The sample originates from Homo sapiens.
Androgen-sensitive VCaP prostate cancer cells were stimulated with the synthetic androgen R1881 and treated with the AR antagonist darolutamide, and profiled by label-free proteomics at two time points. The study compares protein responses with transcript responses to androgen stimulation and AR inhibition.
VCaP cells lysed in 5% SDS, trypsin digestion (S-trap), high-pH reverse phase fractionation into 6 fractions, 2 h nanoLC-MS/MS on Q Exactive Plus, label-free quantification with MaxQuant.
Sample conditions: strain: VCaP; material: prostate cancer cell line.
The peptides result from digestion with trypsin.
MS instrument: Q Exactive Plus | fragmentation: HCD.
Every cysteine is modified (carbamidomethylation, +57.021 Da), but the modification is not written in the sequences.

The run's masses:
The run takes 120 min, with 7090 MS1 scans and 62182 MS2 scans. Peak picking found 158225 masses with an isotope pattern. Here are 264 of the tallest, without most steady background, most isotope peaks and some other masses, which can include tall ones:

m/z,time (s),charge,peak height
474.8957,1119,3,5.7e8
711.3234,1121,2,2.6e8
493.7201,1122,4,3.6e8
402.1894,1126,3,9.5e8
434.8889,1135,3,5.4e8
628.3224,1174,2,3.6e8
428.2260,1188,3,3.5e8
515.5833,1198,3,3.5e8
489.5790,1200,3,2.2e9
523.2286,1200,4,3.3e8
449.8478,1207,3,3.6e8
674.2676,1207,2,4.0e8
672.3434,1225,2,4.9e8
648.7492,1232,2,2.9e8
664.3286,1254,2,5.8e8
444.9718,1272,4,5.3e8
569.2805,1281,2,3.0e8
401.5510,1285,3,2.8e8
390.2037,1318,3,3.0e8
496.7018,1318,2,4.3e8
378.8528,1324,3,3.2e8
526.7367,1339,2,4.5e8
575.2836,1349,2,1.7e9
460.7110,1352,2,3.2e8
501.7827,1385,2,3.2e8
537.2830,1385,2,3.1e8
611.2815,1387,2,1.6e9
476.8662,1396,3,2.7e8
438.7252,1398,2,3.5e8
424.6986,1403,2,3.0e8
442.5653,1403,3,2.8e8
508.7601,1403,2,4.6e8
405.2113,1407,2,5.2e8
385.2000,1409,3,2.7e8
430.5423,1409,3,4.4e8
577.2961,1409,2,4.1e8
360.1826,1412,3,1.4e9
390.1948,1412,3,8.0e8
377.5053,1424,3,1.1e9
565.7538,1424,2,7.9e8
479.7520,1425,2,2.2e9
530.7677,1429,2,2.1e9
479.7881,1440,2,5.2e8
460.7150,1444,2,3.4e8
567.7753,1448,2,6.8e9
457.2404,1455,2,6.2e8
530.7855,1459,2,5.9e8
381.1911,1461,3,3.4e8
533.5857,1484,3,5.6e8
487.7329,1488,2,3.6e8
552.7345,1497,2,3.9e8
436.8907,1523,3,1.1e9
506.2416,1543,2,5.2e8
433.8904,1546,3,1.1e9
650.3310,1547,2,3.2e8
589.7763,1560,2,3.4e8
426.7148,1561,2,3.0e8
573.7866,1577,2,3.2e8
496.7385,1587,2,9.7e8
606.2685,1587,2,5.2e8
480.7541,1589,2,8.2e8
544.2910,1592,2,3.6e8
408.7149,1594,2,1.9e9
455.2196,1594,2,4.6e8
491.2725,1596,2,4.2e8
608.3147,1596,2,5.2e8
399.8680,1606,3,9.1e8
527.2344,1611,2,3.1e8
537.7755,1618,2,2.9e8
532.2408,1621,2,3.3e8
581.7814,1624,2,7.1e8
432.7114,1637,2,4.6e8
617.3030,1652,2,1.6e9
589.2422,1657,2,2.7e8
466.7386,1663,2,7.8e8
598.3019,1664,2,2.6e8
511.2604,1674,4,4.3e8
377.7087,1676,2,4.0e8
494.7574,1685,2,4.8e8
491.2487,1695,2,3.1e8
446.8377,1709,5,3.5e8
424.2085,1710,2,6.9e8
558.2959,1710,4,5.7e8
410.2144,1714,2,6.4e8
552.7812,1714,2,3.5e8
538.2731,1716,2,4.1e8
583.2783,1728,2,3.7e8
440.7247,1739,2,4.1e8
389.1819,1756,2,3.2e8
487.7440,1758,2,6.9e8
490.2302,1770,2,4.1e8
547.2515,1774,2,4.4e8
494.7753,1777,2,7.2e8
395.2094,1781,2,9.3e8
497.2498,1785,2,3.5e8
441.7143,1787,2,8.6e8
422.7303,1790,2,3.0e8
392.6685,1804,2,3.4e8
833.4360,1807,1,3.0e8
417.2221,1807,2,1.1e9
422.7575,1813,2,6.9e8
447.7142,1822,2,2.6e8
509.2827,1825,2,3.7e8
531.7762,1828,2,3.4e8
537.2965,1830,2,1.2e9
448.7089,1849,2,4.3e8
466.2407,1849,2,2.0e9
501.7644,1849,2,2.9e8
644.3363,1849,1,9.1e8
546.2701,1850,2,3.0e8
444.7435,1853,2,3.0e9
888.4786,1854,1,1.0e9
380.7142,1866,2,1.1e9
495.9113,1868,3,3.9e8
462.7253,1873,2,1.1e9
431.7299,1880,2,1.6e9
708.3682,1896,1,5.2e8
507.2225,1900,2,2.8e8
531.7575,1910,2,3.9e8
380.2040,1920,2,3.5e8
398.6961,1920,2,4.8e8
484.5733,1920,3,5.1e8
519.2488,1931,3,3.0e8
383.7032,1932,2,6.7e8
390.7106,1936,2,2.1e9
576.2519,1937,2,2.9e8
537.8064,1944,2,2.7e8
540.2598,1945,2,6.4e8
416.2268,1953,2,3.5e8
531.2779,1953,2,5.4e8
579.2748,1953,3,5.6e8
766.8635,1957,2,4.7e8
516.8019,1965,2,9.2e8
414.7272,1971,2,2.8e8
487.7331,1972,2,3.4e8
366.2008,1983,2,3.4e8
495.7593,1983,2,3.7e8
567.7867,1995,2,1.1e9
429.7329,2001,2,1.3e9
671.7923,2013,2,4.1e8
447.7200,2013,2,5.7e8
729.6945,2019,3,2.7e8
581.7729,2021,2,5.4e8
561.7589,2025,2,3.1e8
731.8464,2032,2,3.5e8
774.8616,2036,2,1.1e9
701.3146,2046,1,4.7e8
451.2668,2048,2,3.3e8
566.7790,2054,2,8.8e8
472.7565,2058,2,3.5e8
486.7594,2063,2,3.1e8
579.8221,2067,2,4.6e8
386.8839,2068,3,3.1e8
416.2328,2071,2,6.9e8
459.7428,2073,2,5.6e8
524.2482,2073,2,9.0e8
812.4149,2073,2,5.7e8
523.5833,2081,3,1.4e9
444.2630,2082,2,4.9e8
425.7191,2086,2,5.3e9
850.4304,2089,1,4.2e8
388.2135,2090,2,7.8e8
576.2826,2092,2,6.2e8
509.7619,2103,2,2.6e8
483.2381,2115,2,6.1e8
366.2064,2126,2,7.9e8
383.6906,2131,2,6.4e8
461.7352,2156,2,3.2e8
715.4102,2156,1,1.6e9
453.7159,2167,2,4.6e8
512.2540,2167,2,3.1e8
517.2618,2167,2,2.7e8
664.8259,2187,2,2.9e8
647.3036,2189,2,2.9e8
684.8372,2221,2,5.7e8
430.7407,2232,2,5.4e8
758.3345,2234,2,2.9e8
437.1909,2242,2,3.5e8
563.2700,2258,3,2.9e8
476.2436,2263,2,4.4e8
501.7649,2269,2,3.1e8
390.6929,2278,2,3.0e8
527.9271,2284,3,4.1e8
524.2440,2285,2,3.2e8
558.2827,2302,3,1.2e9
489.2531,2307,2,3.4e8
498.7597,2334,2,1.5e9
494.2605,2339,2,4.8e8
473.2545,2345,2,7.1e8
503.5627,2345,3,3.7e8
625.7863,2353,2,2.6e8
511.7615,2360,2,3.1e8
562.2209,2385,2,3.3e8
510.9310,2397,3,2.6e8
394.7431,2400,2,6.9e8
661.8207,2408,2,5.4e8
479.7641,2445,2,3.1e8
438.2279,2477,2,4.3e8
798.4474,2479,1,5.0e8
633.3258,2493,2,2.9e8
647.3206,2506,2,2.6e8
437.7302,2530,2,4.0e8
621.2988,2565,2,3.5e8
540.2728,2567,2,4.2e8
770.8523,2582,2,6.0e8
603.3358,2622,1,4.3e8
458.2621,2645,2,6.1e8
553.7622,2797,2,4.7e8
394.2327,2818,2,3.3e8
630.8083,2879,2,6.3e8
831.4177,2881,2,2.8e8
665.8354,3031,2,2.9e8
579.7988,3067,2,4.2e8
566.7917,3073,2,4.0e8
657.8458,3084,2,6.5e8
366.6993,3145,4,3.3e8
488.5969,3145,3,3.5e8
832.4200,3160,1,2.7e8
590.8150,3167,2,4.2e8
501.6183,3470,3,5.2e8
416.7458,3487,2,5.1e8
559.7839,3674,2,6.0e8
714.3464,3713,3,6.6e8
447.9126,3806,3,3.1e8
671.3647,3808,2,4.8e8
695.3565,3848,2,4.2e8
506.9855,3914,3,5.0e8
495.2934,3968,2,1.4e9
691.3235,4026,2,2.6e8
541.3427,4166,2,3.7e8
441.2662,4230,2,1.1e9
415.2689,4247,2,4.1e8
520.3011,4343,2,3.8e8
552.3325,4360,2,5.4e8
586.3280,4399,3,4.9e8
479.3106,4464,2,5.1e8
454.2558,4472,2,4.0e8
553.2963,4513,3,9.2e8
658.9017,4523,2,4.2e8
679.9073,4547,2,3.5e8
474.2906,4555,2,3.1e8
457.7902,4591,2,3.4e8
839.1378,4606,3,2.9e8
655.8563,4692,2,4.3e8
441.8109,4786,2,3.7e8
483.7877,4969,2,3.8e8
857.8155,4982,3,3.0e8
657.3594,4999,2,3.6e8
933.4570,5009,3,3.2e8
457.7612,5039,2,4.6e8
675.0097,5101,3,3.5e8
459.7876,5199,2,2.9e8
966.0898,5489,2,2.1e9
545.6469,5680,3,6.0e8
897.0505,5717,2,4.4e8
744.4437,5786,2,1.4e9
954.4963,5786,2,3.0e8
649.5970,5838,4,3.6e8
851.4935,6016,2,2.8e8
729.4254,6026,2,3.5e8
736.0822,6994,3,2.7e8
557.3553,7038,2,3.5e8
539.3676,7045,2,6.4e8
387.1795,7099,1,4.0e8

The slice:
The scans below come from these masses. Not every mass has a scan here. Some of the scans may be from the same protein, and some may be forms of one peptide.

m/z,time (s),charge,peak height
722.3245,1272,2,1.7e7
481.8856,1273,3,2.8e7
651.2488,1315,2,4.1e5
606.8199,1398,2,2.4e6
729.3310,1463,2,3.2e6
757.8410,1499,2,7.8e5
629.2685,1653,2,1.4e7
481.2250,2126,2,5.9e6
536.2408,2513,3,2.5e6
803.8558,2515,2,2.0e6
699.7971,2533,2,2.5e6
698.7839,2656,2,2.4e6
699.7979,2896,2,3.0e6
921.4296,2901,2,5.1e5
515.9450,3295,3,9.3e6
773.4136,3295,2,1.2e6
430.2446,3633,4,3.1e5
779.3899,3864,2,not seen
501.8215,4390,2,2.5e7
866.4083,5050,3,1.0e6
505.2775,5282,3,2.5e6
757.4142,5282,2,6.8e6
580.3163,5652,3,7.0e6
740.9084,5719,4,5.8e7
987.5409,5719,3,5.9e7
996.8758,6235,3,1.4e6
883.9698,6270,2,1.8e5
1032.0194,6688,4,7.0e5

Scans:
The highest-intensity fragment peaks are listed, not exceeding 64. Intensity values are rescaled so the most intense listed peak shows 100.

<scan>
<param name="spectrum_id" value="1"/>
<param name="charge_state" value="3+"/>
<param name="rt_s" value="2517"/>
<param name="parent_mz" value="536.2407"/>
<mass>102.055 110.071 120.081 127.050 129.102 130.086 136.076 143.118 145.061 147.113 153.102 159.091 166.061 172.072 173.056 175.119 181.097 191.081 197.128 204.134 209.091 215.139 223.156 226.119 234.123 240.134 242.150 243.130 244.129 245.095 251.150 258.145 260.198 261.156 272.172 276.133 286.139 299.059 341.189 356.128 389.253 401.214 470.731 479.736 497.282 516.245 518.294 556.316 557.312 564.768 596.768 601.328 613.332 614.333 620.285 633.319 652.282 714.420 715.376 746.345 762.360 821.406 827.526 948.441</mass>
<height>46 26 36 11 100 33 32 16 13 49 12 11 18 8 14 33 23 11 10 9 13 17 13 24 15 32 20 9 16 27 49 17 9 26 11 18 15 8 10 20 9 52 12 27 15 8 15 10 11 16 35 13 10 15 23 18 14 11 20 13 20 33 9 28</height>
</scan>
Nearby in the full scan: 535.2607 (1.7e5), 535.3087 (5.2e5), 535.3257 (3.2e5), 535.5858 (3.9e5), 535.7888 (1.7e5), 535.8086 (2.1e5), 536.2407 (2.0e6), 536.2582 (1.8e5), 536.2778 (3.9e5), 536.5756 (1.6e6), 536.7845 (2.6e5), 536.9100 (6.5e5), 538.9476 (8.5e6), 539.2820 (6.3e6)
Possible sequences:
#1 DGIEPM(+15.99)WEDEKNK: 99%
Interpreted peaks:
immonium E	102.06
y1-18	129.10
y1-17	130.09
a2	145.06
y1	147.11
immonium W	159.09
b2	173.06
y2-17	244.13
a3	258.15
y2	261.16
b3	286.14
y3	389.25
y4	518.29
y9-64(2+)	564.77
y9(2+)	596.77
y5	633.32
y10-18(2+)	652.28
y12(2+)	746.35
y6	762.36
y7	948.44

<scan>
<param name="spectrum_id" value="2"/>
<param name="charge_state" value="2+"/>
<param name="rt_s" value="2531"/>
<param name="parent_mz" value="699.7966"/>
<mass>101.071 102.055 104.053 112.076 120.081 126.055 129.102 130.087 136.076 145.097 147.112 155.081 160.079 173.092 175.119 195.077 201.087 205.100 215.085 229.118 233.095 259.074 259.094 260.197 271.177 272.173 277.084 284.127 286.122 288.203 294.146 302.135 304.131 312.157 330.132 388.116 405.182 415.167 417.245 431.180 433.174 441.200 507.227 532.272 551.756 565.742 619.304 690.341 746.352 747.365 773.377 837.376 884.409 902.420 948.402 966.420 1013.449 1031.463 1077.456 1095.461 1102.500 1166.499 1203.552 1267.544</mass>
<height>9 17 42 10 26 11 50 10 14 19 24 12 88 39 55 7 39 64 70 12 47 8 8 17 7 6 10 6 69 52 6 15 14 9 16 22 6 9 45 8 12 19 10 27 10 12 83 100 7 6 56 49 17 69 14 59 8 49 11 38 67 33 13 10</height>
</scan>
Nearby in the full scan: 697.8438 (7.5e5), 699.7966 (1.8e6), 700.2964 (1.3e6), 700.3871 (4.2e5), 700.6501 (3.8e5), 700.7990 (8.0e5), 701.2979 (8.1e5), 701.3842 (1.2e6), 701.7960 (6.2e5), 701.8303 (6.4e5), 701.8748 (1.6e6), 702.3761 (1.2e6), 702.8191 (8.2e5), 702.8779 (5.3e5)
Possible sequences:
#1 MTAEEM(+15.99)ASDELR: 99%
Interpreted peaks:
immonium E	102.06
immonium M	104.05
int(TA-28)	145.10
int(TA-18)	155.08
int(TA)	173.09
y1	175.12
int(AE)	201.09
a2	205.10
b2-18	215.09
b2	233.10
int(EM(+15.99)-18)	259.07
int(EE)	259.09
y2-17	271.18
int(EM(+15.99))	277.08
b3-18	286.12
y2	288.20
int(TAE)	302.14
b3	304.13
int(AEE)	330.13
a4	405.18
b4-18	415.17
y3	417.25
int(TAEE)	431.18
b4	433.17
y4	532.27
y5	619.30
y6	690.34
y7-64	773.38
y7	837.38
y8-64	902.42
y8-18	948.40
y8	966.42
y9-64	1031.46
y9-18	1077.46
y9	1095.46
y10-64	1102.50
y10	1166.50
y11-64	1203.55
y11	1267.54

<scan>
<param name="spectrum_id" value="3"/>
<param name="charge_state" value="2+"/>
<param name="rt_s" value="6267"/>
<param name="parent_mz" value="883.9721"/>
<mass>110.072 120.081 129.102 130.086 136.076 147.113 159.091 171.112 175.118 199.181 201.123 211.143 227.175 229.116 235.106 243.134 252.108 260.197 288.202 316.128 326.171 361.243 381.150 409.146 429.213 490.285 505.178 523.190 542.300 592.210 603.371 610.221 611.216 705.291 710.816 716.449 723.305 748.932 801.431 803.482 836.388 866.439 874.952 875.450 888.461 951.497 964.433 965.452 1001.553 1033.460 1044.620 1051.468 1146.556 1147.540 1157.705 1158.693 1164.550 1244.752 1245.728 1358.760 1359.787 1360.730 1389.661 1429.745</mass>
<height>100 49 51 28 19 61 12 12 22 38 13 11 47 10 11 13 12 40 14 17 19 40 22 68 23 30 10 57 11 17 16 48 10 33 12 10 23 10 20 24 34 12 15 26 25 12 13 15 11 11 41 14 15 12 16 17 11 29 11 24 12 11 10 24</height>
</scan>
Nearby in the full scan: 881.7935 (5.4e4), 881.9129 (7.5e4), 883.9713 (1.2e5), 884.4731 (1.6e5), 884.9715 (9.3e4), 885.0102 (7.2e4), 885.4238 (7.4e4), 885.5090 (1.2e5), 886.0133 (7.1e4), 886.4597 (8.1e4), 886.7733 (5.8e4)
Possible sequences:
#1 (+27.99)-NEHNSILQSLLETLK: 80%
Interpreted peaks:
immonium H	110.07
y1-18	129.10
y1-17	130.09
y1	147.11
int(IL-28)	199.18
int(SI)	201.12
int(IL)	227.18
int(LE)	243.13
int(HN)	252.11
y2	260.20
y3	361.24
a3	381.15
b3	409.15
y4	490.29
b4-18	505.18
b4	523.19
b5-18	592.21
y5	603.37
b5	610.22
b6-18	705.29
y6	716.45
b6	723.31
y7	803.48
b7	836.39
prec-18(2+)	874.95
prec-17(2+)	875.45
b8	964.43
b9-18	1033.46
y9	1044.62
b9	1051.47
b10-18	1146.56
b10-17	1147.54
y10	1157.71
b10	1164.55
y11	1244.75
b12-17	1389.66

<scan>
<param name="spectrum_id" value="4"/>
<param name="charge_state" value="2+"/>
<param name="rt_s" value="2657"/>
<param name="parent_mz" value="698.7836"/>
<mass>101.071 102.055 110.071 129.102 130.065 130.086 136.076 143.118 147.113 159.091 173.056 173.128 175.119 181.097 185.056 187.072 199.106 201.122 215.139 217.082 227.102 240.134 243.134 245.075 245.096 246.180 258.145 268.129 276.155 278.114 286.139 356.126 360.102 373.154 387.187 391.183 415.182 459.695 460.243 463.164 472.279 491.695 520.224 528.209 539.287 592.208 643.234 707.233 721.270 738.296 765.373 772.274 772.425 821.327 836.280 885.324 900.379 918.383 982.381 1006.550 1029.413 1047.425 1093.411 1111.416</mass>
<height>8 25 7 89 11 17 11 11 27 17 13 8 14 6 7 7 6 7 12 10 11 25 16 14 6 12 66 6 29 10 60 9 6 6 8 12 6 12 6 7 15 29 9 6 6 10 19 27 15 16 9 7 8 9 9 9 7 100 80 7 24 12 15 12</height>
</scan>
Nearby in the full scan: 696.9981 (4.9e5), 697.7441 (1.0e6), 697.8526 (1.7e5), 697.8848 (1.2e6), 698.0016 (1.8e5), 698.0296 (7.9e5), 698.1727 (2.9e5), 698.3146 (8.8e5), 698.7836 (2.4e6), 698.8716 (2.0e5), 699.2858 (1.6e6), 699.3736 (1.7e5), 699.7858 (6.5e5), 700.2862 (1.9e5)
Relative to scan 1, the neutral mass is about 210.15 Da lighter. Shared peaks include that scan's b2, b3 and y1. Moved by the same mass, divided by the ion's charge: scan 1's y7 to 738.30 (y5 here), y9(2+) to 491.70 (y7(2+) here).
Possible sequences:
#1 DGIEPM(+15.99)W(+31.99)EDEK: 90%
Interpreted peaks:
immonium E	102.06
y1-18	129.10
y1-17	130.09
y1	147.11
immonium W	159.09
b2	173.06
a3	258.15
b3-18	268.13
y2	276.16
b3	286.14
a4	387.19
y3	391.18
b4	415.18
y7-64(2+)	459.70
int(PM(+15.99)W(+31.99))	463.16
y7(2+)	491.70
y4	520.22
int(EPM(+15.99)W(+31.99))	592.21
int(PM(+15.99)W(+31.99)ED)	707.23
y5-17	721.27
y5	738.30
y6-64	821.33
int(PM(+15.99)W(+31.99)EDE)	836.28
y6	885.32
y7-64	918.38
y7	982.38
y8-64	1047.43
y8-18	1093.41
y8	1111.42

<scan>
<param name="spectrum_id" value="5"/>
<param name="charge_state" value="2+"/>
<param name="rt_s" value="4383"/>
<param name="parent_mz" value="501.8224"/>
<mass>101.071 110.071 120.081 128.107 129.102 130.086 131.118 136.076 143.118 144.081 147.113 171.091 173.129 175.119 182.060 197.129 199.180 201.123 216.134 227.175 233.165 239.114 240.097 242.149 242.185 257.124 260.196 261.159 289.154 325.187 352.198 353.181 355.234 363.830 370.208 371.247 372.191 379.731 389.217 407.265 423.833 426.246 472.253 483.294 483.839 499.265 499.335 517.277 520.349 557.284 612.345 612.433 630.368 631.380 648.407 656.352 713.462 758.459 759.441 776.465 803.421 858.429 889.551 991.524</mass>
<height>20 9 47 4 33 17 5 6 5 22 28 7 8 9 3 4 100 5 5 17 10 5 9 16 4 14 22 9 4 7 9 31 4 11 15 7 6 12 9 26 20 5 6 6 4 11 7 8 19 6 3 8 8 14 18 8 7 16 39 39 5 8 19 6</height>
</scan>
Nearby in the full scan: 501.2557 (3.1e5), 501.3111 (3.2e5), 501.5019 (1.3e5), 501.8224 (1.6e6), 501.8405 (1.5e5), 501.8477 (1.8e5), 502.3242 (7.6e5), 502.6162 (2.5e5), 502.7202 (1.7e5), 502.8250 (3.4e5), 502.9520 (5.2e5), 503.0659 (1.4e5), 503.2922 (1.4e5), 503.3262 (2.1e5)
Possible sequences:
#1 LLQQLFLK: 99%
Interpreted peaks:
immonium Q	101.07
immonium F	120.08
y1-18	129.10
y1-17	130.09
y1	147.11
a2	199.18
b2	227.18
int(LF-28)	233.17
int(LQ)	242.15
y2-18	242.19
int(QQ)	257.12
y2	260.20
int(LF)	261.16
b3	355.23
int(LQQ)	370.21
int(QLF)	389.22
y3	407.27
b4	483.29
int(QQLF)	517.28
y4	520.35
y5-17	631.38
y5	648.41
y6-17	759.44
y6	776.47
y7	889.55

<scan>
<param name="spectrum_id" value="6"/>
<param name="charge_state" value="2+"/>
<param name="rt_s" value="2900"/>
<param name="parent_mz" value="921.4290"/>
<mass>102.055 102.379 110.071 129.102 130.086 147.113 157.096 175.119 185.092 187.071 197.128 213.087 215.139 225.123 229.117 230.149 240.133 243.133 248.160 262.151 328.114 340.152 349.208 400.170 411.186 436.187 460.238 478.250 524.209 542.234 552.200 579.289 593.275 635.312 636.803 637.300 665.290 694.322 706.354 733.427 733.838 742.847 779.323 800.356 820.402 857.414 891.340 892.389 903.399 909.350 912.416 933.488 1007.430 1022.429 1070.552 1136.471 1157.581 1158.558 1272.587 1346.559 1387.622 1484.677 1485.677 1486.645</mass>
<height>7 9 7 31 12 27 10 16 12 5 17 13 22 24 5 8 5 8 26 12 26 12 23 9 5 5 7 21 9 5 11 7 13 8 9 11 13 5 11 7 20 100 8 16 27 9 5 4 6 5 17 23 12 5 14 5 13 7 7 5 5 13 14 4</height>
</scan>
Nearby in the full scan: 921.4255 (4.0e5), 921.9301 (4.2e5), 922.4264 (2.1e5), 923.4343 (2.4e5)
Possible sequences:
#1 ELDPDDSHLNLDETTK: 99%
Interpreted peaks:
a1	102.06
immonium H	110.07
y1-18	129.10
y1-17	130.09
y1	147.11
int(DP-28)	185.09
int(DP)	213.09
a2	215.14
b2-18	225.12
int(LD)	229.12
y2-18	230.15
b2	243.13
y2	248.16
int(DPD)	328.11
b3-18	340.15
y3	349.21
y4-18	460.24
y4	478.25
int(PDDSH)	552.20
y10(2+)	579.29
y5	593.28
y11(2+)	636.80
y11(2+) 13C	637.30
int(PDDSHL)	665.29
y12(2+)	694.32
y6	706.35
y13-18(2+)	733.84
y13(2+)	742.85
y14(2+)	800.36
y7	820.40
b8-18	891.34
b8	909.35
prec-18(2+)	912.42
y8	933.49
b9	1022.43
y9	1070.55
b10	1136.47
y10	1157.58
y11	1272.59
y12	1387.62
y13	1484.68
y13 13C	1485.68

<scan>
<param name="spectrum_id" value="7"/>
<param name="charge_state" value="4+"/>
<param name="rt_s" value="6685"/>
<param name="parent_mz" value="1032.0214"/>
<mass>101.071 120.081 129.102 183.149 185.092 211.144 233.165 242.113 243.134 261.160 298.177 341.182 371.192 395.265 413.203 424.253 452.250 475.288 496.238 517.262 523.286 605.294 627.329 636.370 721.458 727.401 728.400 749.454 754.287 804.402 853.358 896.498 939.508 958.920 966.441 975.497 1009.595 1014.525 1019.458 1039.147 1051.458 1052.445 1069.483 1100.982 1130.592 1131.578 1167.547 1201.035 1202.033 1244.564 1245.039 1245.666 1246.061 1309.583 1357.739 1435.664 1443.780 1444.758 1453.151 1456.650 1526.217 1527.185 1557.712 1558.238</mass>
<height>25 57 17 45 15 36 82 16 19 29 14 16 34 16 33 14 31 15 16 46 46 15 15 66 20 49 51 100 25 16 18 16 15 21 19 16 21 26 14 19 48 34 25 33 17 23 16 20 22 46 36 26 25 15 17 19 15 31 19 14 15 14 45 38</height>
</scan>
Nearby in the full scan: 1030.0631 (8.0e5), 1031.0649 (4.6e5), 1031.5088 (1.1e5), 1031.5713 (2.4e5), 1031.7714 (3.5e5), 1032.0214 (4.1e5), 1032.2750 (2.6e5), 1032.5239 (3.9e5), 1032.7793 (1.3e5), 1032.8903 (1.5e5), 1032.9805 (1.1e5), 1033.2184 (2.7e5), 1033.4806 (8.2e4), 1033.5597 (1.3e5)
Possible sequences:
#1 FLPSGPIALLPLSDTLSSLVWSTSHEHAAELVSM(+15.99)DEEK isolated at M+2: 90%
Interpreted peaks:
immonium F	120.08
y1-18	129.10
a2	233.17
int(PSG)	242.11
b2	261.16
int(LPS)	298.18
int(PIAL)	395.27
int(PLSD)	413.20
int(PSGPI)	452.25
int(PSGPIA)	523.29
int(PLSDTL)	627.33
y6	754.29
y7	853.36
y8	966.44
b10	1009.60
y18-64(2+)	1019.46
y18(2+)	1051.46
y19(2+)	1100.98
y21(2+)	1201.04
y22(2+)	1244.56
b27(2+)	1443.78
y28(2+)	1557.71

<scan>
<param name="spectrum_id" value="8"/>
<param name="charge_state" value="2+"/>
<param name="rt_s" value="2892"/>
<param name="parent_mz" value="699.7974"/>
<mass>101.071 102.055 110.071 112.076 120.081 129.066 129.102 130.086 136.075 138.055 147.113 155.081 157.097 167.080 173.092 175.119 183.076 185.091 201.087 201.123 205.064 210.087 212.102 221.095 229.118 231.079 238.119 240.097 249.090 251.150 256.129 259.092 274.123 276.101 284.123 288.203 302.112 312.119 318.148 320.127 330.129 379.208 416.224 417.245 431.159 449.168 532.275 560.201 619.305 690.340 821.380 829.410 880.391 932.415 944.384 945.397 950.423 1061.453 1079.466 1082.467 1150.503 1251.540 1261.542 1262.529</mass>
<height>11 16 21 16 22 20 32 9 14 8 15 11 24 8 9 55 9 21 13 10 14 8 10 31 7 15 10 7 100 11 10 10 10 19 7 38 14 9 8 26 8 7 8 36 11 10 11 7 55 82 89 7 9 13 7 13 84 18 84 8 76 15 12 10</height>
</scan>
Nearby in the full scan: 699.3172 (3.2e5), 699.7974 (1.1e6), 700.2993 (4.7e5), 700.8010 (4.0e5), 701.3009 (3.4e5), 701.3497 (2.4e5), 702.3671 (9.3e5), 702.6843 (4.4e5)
Same precursor as scan 2, but 6 min later. A modification may sit on another residue here, which would move the fragments between the two sites. Shared peaks include scan 2's y1, y2, y3, y4, y5 and y6.
Possible sequences:
#1 M(+15.99)TAEEMASDELR: 99%
Interpreted peaks:
immonium E	102.06
int(TA-18)	155.08
int(TA)	173.09
y1	175.12
int(AE-18)	183.08
b2-64	185.09
int(AE)	201.09
a2	221.10
b2-18	231.08
b2	249.09
b3-64	256.13
int(EE)	259.09
y2	288.20
int(AEE-18)	312.12
b3	320.13
int(AEE)	330.13
y3	417.25
b4-18	431.16
b4	449.17
y4	532.28
b5-18	560.20
y5	619.31
y6	690.34
y7	821.38
y8-18	932.42
y8	950.42
y9-18	1061.45
y9	1079.47
y10	1150.50
y11	1251.54

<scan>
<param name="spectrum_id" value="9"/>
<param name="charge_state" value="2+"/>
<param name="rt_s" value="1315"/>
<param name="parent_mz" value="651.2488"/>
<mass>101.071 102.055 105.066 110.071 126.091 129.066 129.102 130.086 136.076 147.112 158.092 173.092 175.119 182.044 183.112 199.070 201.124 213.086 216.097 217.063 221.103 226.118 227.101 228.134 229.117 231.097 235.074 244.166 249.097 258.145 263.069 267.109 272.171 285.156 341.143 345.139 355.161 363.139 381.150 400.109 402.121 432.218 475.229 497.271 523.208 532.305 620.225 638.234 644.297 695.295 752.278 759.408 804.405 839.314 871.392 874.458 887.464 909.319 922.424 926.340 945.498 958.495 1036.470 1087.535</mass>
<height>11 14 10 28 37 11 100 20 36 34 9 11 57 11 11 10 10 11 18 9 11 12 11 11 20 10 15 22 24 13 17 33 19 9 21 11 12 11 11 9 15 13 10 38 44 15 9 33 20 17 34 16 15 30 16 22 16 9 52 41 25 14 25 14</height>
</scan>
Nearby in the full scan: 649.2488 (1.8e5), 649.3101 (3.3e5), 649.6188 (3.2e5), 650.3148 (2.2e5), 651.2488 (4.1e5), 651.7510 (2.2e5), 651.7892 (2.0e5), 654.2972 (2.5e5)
Possible sequences:
#1 IDM(+15.99)SSNN(+0.98)GCMR: 98%
Interpreted peaks:
y1-17	158.09
y1	175.12
a2	201.12
b2	229.12
y4	523.21
y5	638.23
y6	752.28
y7	839.31
y8-17	909.32
y8	926.34

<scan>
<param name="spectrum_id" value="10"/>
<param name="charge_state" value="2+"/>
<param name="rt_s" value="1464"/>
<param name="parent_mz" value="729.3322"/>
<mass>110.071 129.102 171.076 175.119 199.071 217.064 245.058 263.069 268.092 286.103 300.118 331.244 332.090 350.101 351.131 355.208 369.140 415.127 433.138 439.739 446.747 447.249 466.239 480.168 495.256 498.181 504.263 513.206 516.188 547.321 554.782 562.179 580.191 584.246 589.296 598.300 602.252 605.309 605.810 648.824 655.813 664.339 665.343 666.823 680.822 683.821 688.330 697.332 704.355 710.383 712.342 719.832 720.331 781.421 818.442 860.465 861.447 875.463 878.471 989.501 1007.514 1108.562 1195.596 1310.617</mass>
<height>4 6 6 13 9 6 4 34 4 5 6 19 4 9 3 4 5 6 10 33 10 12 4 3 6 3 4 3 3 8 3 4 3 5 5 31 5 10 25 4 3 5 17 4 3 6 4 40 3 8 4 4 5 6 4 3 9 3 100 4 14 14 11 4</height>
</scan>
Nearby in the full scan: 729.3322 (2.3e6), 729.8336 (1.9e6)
Possible sequences:
#1 M(+15.99)DSTEPAYSEK(+28.03)R: 90%
Interpreted peaks:
y1	175.12
b2-64	199.07
b2-18	245.06
b2	263.07
b3-64	286.10
y2	331.24
b3-18	332.09
b3	350.10
b4-18	433.14
y7(2+)	439.74
y8-18(2+)	495.26
y8(2+)	504.26
y4	547.32
y9(2+)	554.78
b5-18	562.18
b5	580.19
y10-18(2+)	589.30
y10(2+)	598.30
y11(2+)	655.81
prec-64(2+)	697.33
y5	710.38
prec-18(2+)	720.33
y6	781.42
y7-18	860.47
y7-17	861.45
y7	878.47
y8-18	989.50
y8	1007.51
y9	1108.56
y10	1195.60
y11	1310.62

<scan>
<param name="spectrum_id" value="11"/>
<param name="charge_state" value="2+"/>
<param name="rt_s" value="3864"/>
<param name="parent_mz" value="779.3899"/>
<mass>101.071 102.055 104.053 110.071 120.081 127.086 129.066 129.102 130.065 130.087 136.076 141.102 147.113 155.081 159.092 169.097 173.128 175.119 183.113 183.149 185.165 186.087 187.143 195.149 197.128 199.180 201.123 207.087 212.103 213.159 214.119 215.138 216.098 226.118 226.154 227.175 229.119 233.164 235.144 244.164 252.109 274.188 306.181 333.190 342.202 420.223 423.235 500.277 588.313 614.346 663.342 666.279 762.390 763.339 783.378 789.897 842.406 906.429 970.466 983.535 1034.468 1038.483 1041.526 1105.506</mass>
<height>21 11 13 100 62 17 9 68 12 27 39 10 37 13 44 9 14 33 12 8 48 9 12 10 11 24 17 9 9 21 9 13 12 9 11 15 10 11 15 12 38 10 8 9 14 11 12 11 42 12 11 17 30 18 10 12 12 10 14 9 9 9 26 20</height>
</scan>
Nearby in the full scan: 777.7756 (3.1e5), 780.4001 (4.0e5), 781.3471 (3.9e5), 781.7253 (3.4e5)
Possible sequences:
#1 HNTVLM(+15.99)AWPASWK isolated at M+1: 99%
Interpreted peaks:
immonium M	104.05
immonium H	110.07
y1-18	129.10
y1-17	130.09
y1	147.11
immonium W	159.09
b2	252.11
y2	333.19
y3	420.22
y5	588.31
b7	783.38

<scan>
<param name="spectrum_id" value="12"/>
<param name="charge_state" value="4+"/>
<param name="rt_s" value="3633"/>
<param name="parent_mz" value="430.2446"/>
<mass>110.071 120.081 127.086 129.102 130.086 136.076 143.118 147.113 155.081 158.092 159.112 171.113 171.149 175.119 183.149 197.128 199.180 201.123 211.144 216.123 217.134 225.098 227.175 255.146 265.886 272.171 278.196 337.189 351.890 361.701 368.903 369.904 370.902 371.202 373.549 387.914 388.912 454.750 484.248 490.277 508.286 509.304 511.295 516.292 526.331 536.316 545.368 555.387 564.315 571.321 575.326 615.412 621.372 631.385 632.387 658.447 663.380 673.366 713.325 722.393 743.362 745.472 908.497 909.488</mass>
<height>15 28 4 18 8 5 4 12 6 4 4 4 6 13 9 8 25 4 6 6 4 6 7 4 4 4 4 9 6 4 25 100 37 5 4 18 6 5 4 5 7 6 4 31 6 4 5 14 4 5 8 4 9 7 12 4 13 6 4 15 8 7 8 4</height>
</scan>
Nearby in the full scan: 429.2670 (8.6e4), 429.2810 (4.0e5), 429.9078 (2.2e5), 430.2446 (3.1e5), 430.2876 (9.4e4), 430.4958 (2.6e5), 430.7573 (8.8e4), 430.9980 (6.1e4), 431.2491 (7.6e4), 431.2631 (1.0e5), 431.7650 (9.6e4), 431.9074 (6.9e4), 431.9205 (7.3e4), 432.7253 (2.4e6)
Possible sequences:
#1 LVHSALIQLGDSLSHK: 90%
Interpreted peaks:
immonium H	110.07
y1-18	129.10
y1-17	130.09
y1	147.11
y3	371.20
y9-17(2+)	484.25
b5-18	490.28
b5	508.29
y5	571.32
b6	621.37
y7	743.36

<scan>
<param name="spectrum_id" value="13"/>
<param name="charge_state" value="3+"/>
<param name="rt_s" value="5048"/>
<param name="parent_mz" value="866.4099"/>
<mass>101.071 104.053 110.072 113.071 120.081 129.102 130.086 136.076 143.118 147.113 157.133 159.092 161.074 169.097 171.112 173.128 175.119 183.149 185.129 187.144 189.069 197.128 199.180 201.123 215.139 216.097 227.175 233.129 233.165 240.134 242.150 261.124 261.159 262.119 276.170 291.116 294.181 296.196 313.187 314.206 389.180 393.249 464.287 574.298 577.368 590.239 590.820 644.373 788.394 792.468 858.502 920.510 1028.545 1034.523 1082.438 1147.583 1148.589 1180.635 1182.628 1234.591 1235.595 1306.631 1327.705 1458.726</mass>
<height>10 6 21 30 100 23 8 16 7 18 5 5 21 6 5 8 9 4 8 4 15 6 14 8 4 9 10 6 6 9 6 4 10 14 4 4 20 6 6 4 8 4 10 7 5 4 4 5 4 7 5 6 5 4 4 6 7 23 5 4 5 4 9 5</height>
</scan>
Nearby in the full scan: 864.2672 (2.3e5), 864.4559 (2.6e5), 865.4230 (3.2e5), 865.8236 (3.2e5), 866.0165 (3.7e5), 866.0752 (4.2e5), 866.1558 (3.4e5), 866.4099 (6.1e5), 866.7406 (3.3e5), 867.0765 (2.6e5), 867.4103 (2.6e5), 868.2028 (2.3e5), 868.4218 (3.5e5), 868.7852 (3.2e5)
Possible sequences:
#1 GMFNTESSFHMFPYQSQIAVFK isolated at M+1: 90%
Interpreted peaks:
immonium Q	101.07
immonium M	104.05
immonium H	110.07
immonium F	120.08
y1-18	129.10
y1-17	130.09
immonium Y	136.08
int(AV-28)	143.12
y1	147.11
int(IA-28)	157.13
a2	161.07
int(AV)	171.11
int(IA)	185.13
b2	189.07
y3(2+)	197.13
int(NT)	216.10
int(PY-28)	233.13
int(QI)	242.15
int(PY)	261.12
int(FN)	262.12
y2-18	276.17
y2	294.18
int(QIA)	313.19
int(PYQ)	389.18
y3	393.25
y4	464.29
y5	577.37
y10(2+)	590.82
y7	792.47
y8	920.51
y10	1180.64
y11	1327.71

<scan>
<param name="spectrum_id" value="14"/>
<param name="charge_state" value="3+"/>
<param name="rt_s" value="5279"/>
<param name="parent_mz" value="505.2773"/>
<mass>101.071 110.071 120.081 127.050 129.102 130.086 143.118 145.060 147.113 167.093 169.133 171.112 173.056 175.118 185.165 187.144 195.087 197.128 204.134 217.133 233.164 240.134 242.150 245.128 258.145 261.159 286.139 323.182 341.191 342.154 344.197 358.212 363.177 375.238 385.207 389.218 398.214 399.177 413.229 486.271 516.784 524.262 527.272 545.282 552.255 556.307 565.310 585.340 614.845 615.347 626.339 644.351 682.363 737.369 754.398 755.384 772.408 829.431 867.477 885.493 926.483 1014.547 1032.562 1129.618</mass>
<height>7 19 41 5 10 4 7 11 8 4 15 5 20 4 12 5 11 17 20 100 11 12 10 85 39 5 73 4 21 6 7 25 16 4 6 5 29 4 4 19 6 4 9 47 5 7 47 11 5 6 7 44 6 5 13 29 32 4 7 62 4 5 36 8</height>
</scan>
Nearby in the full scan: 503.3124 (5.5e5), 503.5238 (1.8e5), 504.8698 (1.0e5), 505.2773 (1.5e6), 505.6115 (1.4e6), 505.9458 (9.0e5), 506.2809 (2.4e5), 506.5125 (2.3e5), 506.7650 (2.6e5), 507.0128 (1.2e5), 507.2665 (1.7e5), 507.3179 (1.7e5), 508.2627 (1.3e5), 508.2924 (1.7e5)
Possible sequences:
#1 DGIVPFLQVFGHGK: 99%
Interpreted peaks:
immonium Q	101.07
immonium H	110.07
immonium F	120.08
y1-18	129.10
y1-17	130.09
int(GI-28)	143.12
a2	145.06
y1	147.11
int(GH-28)	167.09
int(VP-28)	169.13
int(GI)	171.11
b2	173.06
int(GH)	195.09
int(VP)	197.13
y2	204.13
int(PF-28)	217.13
int(FL-28)	233.16
int(LQ)	242.15
int(PF)	245.13
a3	258.15
int(FL)	261.16
b3	286.14
y3-18	323.18
y3	341.19
int(FGH)	342.15
int(VPF)	344.20
int(PFL)	358.21
b4	385.21
int(FLQ)	389.22
y4	398.21
int(FGHG)	399.18
int(PFLQ)	486.27
y9(2+)	516.78
y5	545.28
y10(2+)	565.31
int(PFLQV)	585.34
y11(2+)	614.85
y11(2+) 13C	615.35
y6	644.35
y7-17	755.38
y7	772.41
y8	885.49
y9	1032.56
y10	1129.62

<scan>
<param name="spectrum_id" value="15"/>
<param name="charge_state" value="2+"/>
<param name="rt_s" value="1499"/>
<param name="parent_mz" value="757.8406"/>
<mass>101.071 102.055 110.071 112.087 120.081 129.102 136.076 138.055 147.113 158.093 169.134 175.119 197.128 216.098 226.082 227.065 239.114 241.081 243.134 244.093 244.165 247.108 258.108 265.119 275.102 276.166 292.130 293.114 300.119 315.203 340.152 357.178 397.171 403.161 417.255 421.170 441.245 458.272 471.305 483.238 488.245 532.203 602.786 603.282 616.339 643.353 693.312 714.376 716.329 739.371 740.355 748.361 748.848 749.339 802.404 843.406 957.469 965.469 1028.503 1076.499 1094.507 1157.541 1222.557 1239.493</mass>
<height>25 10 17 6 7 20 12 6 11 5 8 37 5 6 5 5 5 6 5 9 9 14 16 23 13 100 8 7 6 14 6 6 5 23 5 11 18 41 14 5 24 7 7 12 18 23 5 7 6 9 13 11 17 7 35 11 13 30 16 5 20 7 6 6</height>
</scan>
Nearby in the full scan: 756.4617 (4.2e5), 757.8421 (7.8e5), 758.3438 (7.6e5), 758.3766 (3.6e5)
Possible sequences:
#1 EYQEYGEKPDTR: 99%
Interpreted peaks:
immonium Q	101.07
a1	102.06
immonium R-17	112.09
immonium Y	136.08
y1-17	158.09
y1	175.12
int(QE)	258.11
a2	265.12
b2-18	275.10
y2	276.17
int(YQ)	292.13
b2	293.11
b3-18	403.16
b3	421.17
y8(2+)	483.24
y4	488.25
b4-18	532.20
y10-18(2+)	602.79
y10-17(2+)	603.28
y5	616.34
y11(2+)	693.31
y7	802.40
y8	965.47
y9-18	1076.50
y9	1094.51
y10	1222.56

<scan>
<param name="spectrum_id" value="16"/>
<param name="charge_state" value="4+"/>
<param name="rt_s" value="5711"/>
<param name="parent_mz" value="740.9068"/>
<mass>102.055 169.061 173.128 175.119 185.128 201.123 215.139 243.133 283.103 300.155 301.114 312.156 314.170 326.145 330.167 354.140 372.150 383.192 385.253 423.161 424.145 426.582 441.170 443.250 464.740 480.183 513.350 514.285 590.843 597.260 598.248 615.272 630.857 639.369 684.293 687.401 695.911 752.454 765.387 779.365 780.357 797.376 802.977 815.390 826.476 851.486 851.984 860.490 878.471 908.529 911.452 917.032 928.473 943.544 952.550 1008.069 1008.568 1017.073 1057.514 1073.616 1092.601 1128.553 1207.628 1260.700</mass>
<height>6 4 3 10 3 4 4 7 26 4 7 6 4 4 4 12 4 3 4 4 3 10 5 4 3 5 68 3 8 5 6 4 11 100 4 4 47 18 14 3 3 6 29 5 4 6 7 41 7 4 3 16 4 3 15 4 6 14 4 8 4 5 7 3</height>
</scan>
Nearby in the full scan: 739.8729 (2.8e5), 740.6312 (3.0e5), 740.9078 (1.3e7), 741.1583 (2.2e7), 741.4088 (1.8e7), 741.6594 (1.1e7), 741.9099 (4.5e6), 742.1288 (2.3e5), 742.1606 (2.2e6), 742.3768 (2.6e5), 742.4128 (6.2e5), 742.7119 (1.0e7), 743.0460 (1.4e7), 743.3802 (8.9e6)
Possible sequences:
#1 EGNASGVSLLEALDTILPPTRPTDKPLR: 99%
Interpreted peaks:
a1	102.06
b2-18	169.06
int(SL-28)	173.13
y1	175.12
int(AL)	185.13
int(SL)	201.12
int(TI)	215.14
int(LE)	243.13
b3-18	283.10
int(ALD)	300.16
b3	301.11
int(LDT-18)	312.16
int(LEA)	314.17
int(LDT)	330.17
b4-18	354.14
b4	372.15
y3	385.25
y11(3+)	426.58
b5-18	441.17
int(SLLE)	443.25
y4	513.35
y10(2+)	590.84
b7-18	597.26
b7-17	598.25
b7	615.27
y11-17(2+)	630.86
y11(2+)	639.37
b8-18	684.29
y12-17(2+)	687.40
y12(2+)	695.91
y13(2+)	752.45
b9-18	797.38
y14(2+)	802.98
b9	815.39
y7	826.48
y15-18(2+)	851.49
y15-17(2+)	851.98
y15(2+)	860.49
b10-17	911.45
y16(2+)	917.03
b10	928.47
y17-18(2+)	943.54
y17(2+)	952.55
y18-18(2+)	1008.07
y18-18(2+) 13C	1008.57
y18(2+)	1017.07
b11	1057.51
y19(2+)	1073.62
b12	1128.55
y11-17	1260.70

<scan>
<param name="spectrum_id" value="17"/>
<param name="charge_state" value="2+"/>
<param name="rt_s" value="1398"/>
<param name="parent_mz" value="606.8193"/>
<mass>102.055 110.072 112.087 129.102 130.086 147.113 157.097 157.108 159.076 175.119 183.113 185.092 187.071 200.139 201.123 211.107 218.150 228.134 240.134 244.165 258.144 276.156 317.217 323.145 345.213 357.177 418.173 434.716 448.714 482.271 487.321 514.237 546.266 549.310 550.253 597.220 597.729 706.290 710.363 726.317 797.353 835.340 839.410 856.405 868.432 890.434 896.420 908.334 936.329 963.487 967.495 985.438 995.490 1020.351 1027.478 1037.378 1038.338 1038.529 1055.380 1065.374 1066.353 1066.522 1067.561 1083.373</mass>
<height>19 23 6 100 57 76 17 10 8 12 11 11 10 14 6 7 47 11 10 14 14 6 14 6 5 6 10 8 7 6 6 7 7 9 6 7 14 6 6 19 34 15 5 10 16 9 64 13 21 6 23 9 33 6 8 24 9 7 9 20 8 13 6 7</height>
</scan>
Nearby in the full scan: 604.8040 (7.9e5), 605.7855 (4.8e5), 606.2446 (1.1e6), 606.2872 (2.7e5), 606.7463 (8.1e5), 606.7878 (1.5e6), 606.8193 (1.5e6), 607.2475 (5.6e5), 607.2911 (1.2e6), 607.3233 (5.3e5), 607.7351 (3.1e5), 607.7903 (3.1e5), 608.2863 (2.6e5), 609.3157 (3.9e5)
Possible sequences:
#1 DANGRPDAVVAK: 99%
Interpreted peaks:
immonium R-17	112.09
y1-18	129.10
y1-17	130.09
y1	147.11
a2	159.08
b2	187.07
y2-18	200.14
y2-17	201.12
y2	218.15
y3	317.22
b9(2+)	448.71
y5	487.32
b5	514.24
y11(2+)	549.31
b7	726.32
b8	797.35
a9	868.43
b9	896.42
a10	967.50
b10	995.49
a11	1038.53
b11	1066.52
Another precursor seems to contribute: LNECVDHTPK/2 at m/z 606.79, with b2 228.13, y2 244.17, y3 345.21, b3 357.18, y4 482.27, y8 985.44

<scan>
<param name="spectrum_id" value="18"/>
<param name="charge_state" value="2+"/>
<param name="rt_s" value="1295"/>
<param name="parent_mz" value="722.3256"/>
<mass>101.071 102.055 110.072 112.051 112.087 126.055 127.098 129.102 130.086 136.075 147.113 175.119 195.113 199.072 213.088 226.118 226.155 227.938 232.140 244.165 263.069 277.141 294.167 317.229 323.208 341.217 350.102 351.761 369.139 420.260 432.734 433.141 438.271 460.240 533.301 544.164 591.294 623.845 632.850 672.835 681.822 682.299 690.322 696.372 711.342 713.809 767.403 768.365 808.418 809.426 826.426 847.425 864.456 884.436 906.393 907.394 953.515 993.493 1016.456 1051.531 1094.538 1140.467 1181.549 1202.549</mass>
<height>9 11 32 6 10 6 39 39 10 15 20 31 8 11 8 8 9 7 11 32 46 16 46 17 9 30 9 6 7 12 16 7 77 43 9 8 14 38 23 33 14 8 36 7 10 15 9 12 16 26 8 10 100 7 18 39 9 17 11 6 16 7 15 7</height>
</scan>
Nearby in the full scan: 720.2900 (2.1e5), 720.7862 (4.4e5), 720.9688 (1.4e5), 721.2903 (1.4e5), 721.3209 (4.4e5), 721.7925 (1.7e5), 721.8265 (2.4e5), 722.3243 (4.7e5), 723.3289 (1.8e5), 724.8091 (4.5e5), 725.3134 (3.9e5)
Compared with scan 10, this peptide measures about 14.01 Da lighter. Shared peaks include that scan's b2, b3 and y1. Shifted by that mass: that scan's y2 to 317.23, y4 to 533.30, y5 to 696.37, y6 to 767.40, y7 to 864.46.
Possible sequences:
#1 M(+15.99)DSTEPAYSEK(+14.02)R: 90%
Interpreted peaks:
immonium E	102.06
immonium R-17	112.09
immonium Y	136.08
y1	175.12
b2-64	199.07
b2	263.07
y2	317.23
b3	350.10
y7(2+)	432.73
b4-18	433.14
y4	533.30
y10(2+)	591.29
prec-64(2+)	690.32
y5	696.37
prec-17(2+)	713.81
y6	767.40
y7-17	847.43
y7	864.46
y8	993.49
y9	1094.54

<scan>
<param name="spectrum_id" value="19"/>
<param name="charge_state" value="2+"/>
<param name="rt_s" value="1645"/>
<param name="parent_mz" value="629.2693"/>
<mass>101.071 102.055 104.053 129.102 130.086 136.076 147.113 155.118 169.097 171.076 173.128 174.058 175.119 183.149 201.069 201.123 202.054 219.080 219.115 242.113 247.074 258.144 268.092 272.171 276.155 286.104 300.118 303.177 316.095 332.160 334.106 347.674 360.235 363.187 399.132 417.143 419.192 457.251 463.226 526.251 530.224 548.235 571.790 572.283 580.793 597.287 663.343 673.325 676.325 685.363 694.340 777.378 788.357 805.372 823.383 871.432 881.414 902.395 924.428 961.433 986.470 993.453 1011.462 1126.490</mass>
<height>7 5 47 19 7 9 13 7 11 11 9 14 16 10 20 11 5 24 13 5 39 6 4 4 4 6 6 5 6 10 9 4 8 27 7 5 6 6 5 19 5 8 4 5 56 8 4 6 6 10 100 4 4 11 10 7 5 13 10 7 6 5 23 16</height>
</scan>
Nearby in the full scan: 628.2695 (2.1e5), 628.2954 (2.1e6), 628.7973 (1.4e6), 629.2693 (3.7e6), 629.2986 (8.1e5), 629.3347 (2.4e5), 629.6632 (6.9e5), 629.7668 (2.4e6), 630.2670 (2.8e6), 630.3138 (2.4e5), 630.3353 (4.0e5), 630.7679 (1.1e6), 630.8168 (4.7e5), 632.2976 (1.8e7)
Possible sequences:
#1 MDSTEPAYSEK: 99%
Interpreted peaks:
immonium E	102.06
immonium M	104.05
y1-18	129.10
y1-17	130.09
immonium Y	136.08
y1	147.11
int(PA)	169.10
a2	219.08
b2	247.07
y2-18	258.14
y2	276.16
b3-18	316.10
int(PAY)	332.16
b3	334.11
y6(2+)	347.67
y3	363.19
b4-18	417.14
int(PAYS)	419.19
y4	526.25
int(PAYSE)	548.24
y5	597.29
y6-18	676.33
y6	694.34
y7-18	805.37
y7	823.38
y8	924.43
y9-18	993.45
y9	1011.46
y10	1126.49

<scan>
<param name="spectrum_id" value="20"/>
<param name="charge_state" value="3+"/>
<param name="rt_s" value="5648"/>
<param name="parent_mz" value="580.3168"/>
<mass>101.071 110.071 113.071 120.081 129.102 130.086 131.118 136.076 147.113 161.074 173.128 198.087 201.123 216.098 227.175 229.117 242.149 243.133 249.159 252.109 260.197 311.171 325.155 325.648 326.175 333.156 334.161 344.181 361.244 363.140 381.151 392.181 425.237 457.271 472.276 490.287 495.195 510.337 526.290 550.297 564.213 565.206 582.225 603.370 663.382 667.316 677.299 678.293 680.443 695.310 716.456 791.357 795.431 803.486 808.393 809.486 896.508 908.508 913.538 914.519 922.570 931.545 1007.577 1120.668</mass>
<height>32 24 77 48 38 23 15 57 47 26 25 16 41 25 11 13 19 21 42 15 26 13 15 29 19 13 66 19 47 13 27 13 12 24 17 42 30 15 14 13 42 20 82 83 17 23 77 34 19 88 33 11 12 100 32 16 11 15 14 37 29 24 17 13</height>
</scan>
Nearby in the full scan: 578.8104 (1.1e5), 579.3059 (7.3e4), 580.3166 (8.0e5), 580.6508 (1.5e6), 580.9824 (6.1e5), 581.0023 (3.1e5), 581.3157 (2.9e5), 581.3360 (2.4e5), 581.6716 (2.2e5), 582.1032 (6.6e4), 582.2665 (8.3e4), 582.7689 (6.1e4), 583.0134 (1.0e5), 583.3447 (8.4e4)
Possible sequences:
#1 NEHNSILQSLLETLK: 99%
Interpreted peaks:
immonium Q	101.07
immonium H	110.07
y1-18	129.10
y1-17	130.09
y1	147.11
int(SI-28)	173.13
int(SI)	201.12
a2	216.10
int(IL)	227.18
int(LQ)	242.15
int(LE)	243.13
int(HN)	252.11
y2	260.20
int(LET)	344.18
y3	361.24
b3-18	363.14
b3	381.15
y8-18(2+)	457.27
y4-18	472.28
y4	490.29
b4	495.20
b5-18	564.21
b5	582.23
y5	603.37
a6	667.32
b6-18	677.30
b6	695.31
y6	716.46
y7	803.49
b7	808.39
y8-18	913.54
y8-17	914.52
y8	931.55
Another precursor seems to contribute: IYDITNVLEGIHLIK/3 at m/z 581.00, with b3 392.18, y4 510.34, y6 680.44, y7 809.49, y8 922.57

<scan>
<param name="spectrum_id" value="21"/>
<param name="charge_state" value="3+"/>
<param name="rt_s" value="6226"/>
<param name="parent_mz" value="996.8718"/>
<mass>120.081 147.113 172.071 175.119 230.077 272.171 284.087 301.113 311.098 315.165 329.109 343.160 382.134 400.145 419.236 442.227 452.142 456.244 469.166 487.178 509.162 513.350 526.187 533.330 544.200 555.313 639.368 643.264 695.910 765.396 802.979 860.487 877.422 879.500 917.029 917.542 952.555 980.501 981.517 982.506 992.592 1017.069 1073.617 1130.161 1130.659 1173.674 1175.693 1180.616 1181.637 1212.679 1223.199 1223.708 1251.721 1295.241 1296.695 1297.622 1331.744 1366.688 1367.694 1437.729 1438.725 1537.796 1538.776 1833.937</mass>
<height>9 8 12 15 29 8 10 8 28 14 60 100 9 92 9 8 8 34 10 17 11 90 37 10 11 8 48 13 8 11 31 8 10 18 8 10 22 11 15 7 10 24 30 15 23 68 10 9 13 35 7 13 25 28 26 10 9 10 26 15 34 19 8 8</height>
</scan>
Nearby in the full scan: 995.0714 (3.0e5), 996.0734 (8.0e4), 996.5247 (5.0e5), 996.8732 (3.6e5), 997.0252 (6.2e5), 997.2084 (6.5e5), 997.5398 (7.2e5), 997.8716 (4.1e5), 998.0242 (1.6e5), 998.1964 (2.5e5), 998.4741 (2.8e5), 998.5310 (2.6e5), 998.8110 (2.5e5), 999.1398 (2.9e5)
Against scan 16, this peptide measures about 28.00 Da heavier. Shared peaks include that scan's y11(2+), y12(2+), y14(2+), y15(2+), y16(2+), y17(2+), y18(2+) and y19(2+). Shifted by that mass: that scan's b3 to 329.11, b4 to 400.15, b7 to 643.26.
Possible sequences:
#1 (+27.99)-EGNASGVSLLEALDTILPPTRPTDKPLR: 90%
Interpreted peaks:
int(GN)	172.07
y1	175.12
a3	301.11
b3-18	311.10
int(ASGV)	315.17
b3	329.11
b4-18	382.13
b4	400.15
int(PTDK)	442.23
b5-18	469.17
b5	487.18
y4	513.35
b6-18	526.19
b6	544.20
y11(2+)	639.37
b7	643.26
y12(2+)	695.91
y14(2+)	802.98
y15(2+)	860.49
y16(2+)	917.03
y17(2+)	952.56
y18(2+)	1017.07
y19(2+)	1073.62
y20(2+)	1130.16
y20(2+) 13C	1130.66
y21(2+)	1173.67
y22(2+)	1223.20
y22(2+) 13C	1223.71
y23(2+)	1251.72
y24(2+)	1295.24

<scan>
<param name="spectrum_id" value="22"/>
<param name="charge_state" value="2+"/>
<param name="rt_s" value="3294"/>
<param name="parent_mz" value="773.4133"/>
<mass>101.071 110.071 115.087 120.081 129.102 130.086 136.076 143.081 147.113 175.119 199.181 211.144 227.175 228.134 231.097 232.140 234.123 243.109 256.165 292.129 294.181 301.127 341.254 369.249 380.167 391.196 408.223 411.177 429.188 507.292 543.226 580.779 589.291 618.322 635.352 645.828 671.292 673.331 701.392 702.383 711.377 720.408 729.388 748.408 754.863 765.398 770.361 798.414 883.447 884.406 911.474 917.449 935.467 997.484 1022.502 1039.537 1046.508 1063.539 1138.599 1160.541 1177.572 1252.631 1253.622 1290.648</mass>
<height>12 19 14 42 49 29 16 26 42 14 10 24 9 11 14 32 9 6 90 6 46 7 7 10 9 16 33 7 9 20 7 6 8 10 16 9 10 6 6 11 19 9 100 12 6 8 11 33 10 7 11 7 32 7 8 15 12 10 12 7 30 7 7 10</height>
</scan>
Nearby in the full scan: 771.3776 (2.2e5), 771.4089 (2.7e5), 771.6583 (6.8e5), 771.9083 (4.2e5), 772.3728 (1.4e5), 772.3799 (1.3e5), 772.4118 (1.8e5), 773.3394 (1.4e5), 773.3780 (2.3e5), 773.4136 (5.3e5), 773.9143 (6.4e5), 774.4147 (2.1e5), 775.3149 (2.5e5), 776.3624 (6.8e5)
Possible sequences:
#1 AALLNQHYQVNFK: 99%
Interpreted peaks:
immonium Q	101.07
immonium H	110.07
a2	115.09
immonium F	120.08
y1-18	129.10
y1-17	130.09
immonium Y	136.08
b2	143.08
y1	147.11
int(LL-28)	199.18
int(LL)	227.18
int(LN)	228.13
int(NQ)	243.11
b3	256.17
int(YQ)	292.13
y2	294.18
int(HY)	301.13
a4	341.25
b4	369.25
int(NQH)	380.17
y3-17	391.20
y3	408.22
int(QHY)	429.19
y4	507.29
int(NQHY)	543.23
y9-17(2+)	580.78
y9(2+)	589.29
y5-17	618.32
y5	635.35
y10(2+)	645.83
b7	748.41
y6	798.41
b8	911.47
y7	935.47
b9-17	1022.50
b9	1039.54
y8-17	1046.51
y8	1063.54
b10	1138.60
y9-17	1160.54
y9	1177.57
b11	1252.63
y10	1290.65

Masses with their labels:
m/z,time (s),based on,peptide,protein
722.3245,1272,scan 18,M(+15.99)DSTEPAYSEK(+14.02)R,EEF1A2
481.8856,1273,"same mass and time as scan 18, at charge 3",M(+15.99)DSTEPAYSEK(+14.02)R,EEF1A2
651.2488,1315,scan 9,IDM(+15.99)SSNN(+0.98)GCMR,EPRS1
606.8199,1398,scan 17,DANGRPDAVVAK,USP4
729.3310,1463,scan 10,M(+15.99)DSTEPAYSEK(+28.03)R,EEF1A2
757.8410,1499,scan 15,EYQEYGEKPDTR,ZNF136
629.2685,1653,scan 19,MDSTEPAYSEK,EEF1A2
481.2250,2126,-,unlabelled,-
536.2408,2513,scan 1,DGIEPM(+15.99)WEDEKNK,EIF4E
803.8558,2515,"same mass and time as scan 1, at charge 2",DGIEPM(+15.99)WEDEKNK,EIF4E
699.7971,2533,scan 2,MTAEEM(+15.99)ASDELR,TCEA3
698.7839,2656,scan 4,DGIEPM(+15.99)W(+31.99)EDEK,EIF4E
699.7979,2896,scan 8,M(+15.99)TAEEMASDELR,TCEA3
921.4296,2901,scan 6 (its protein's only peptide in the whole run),ELDPDDSHLNLDETTK,BRD9 (rests on one peptide)
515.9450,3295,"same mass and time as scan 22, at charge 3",AALLNQHYQVNFK,EPRS1
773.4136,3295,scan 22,AALLNQHYQVNFK,EPRS1
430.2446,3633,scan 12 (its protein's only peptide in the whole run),LVHSALIQLGDSLSHK,DYNC2I1 (rests on one peptide)
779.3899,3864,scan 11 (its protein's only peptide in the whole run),HNTVLM(+15.99)AWPASWK isolated at M+1,SLC12A7 (rests on one peptide)
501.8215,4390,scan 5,LLQQLFLK,BCCIP
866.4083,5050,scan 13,GMFNTESSFHMFPYQSQIAVFK isolated at M+1,-
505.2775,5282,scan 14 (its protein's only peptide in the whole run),DGIVPFLQVFGHGK,SLC12A7 (or a close relative) (rests on one peptide)
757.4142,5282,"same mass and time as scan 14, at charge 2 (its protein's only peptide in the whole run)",DGIVPFLQVFGHGK,SLC12A7 (or a close relative) (rests on one peptide)
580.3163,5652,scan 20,NEHNSILQSLLETLK,KLC1
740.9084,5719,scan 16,EGNASGVSLLEALDTILPPTRPTDKPLR,EEF1A2
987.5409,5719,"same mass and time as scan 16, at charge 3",EGNASGVSLLEALDTILPPTRPTDKPLR,EEF1A2
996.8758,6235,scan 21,(+27.99)-EGNASGVSLLEALDTILPPTRPTDKPLR,EEF1A2
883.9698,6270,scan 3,(+27.99)-NEHNSILQSLLETLK (uncertain),"KLC1, if the peptide is right"
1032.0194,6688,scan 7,FLPSGPIALLPLSDTLSSLVWSTSHEHAAELVSM(+15.99)DEEK isolated at M+2,COQ6

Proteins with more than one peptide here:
- Scans 1 and 4: 2 peptides of Eukaryotic translation initiation factor 4E (EIF4E, P06730). These scans cover residues 96-108 of its 217 residues.
- Scans 9 and 22: 2 peptides of Bifunctional glutamate/proline--tRNA ligase (EPRS1, P07814). These scans cover residues 217-229 and 342-352 of its 1512 residues.
- Scans 10, 16, 18, 19 and 21: 3 peptides of Elongation factor 1-alpha 2 (EEF1A2, Q05639). These scans cover residues 155-166 and 220-247 of its 463 residues.
- Scans 11 and 14: 2 peptides of Solute carrier family 12 member 7 (SLC12A7, Q9Y666). These scans cover residues 536-549 and 788-800 of its 1083 residues. 1 of the peptides could also come from a close relative.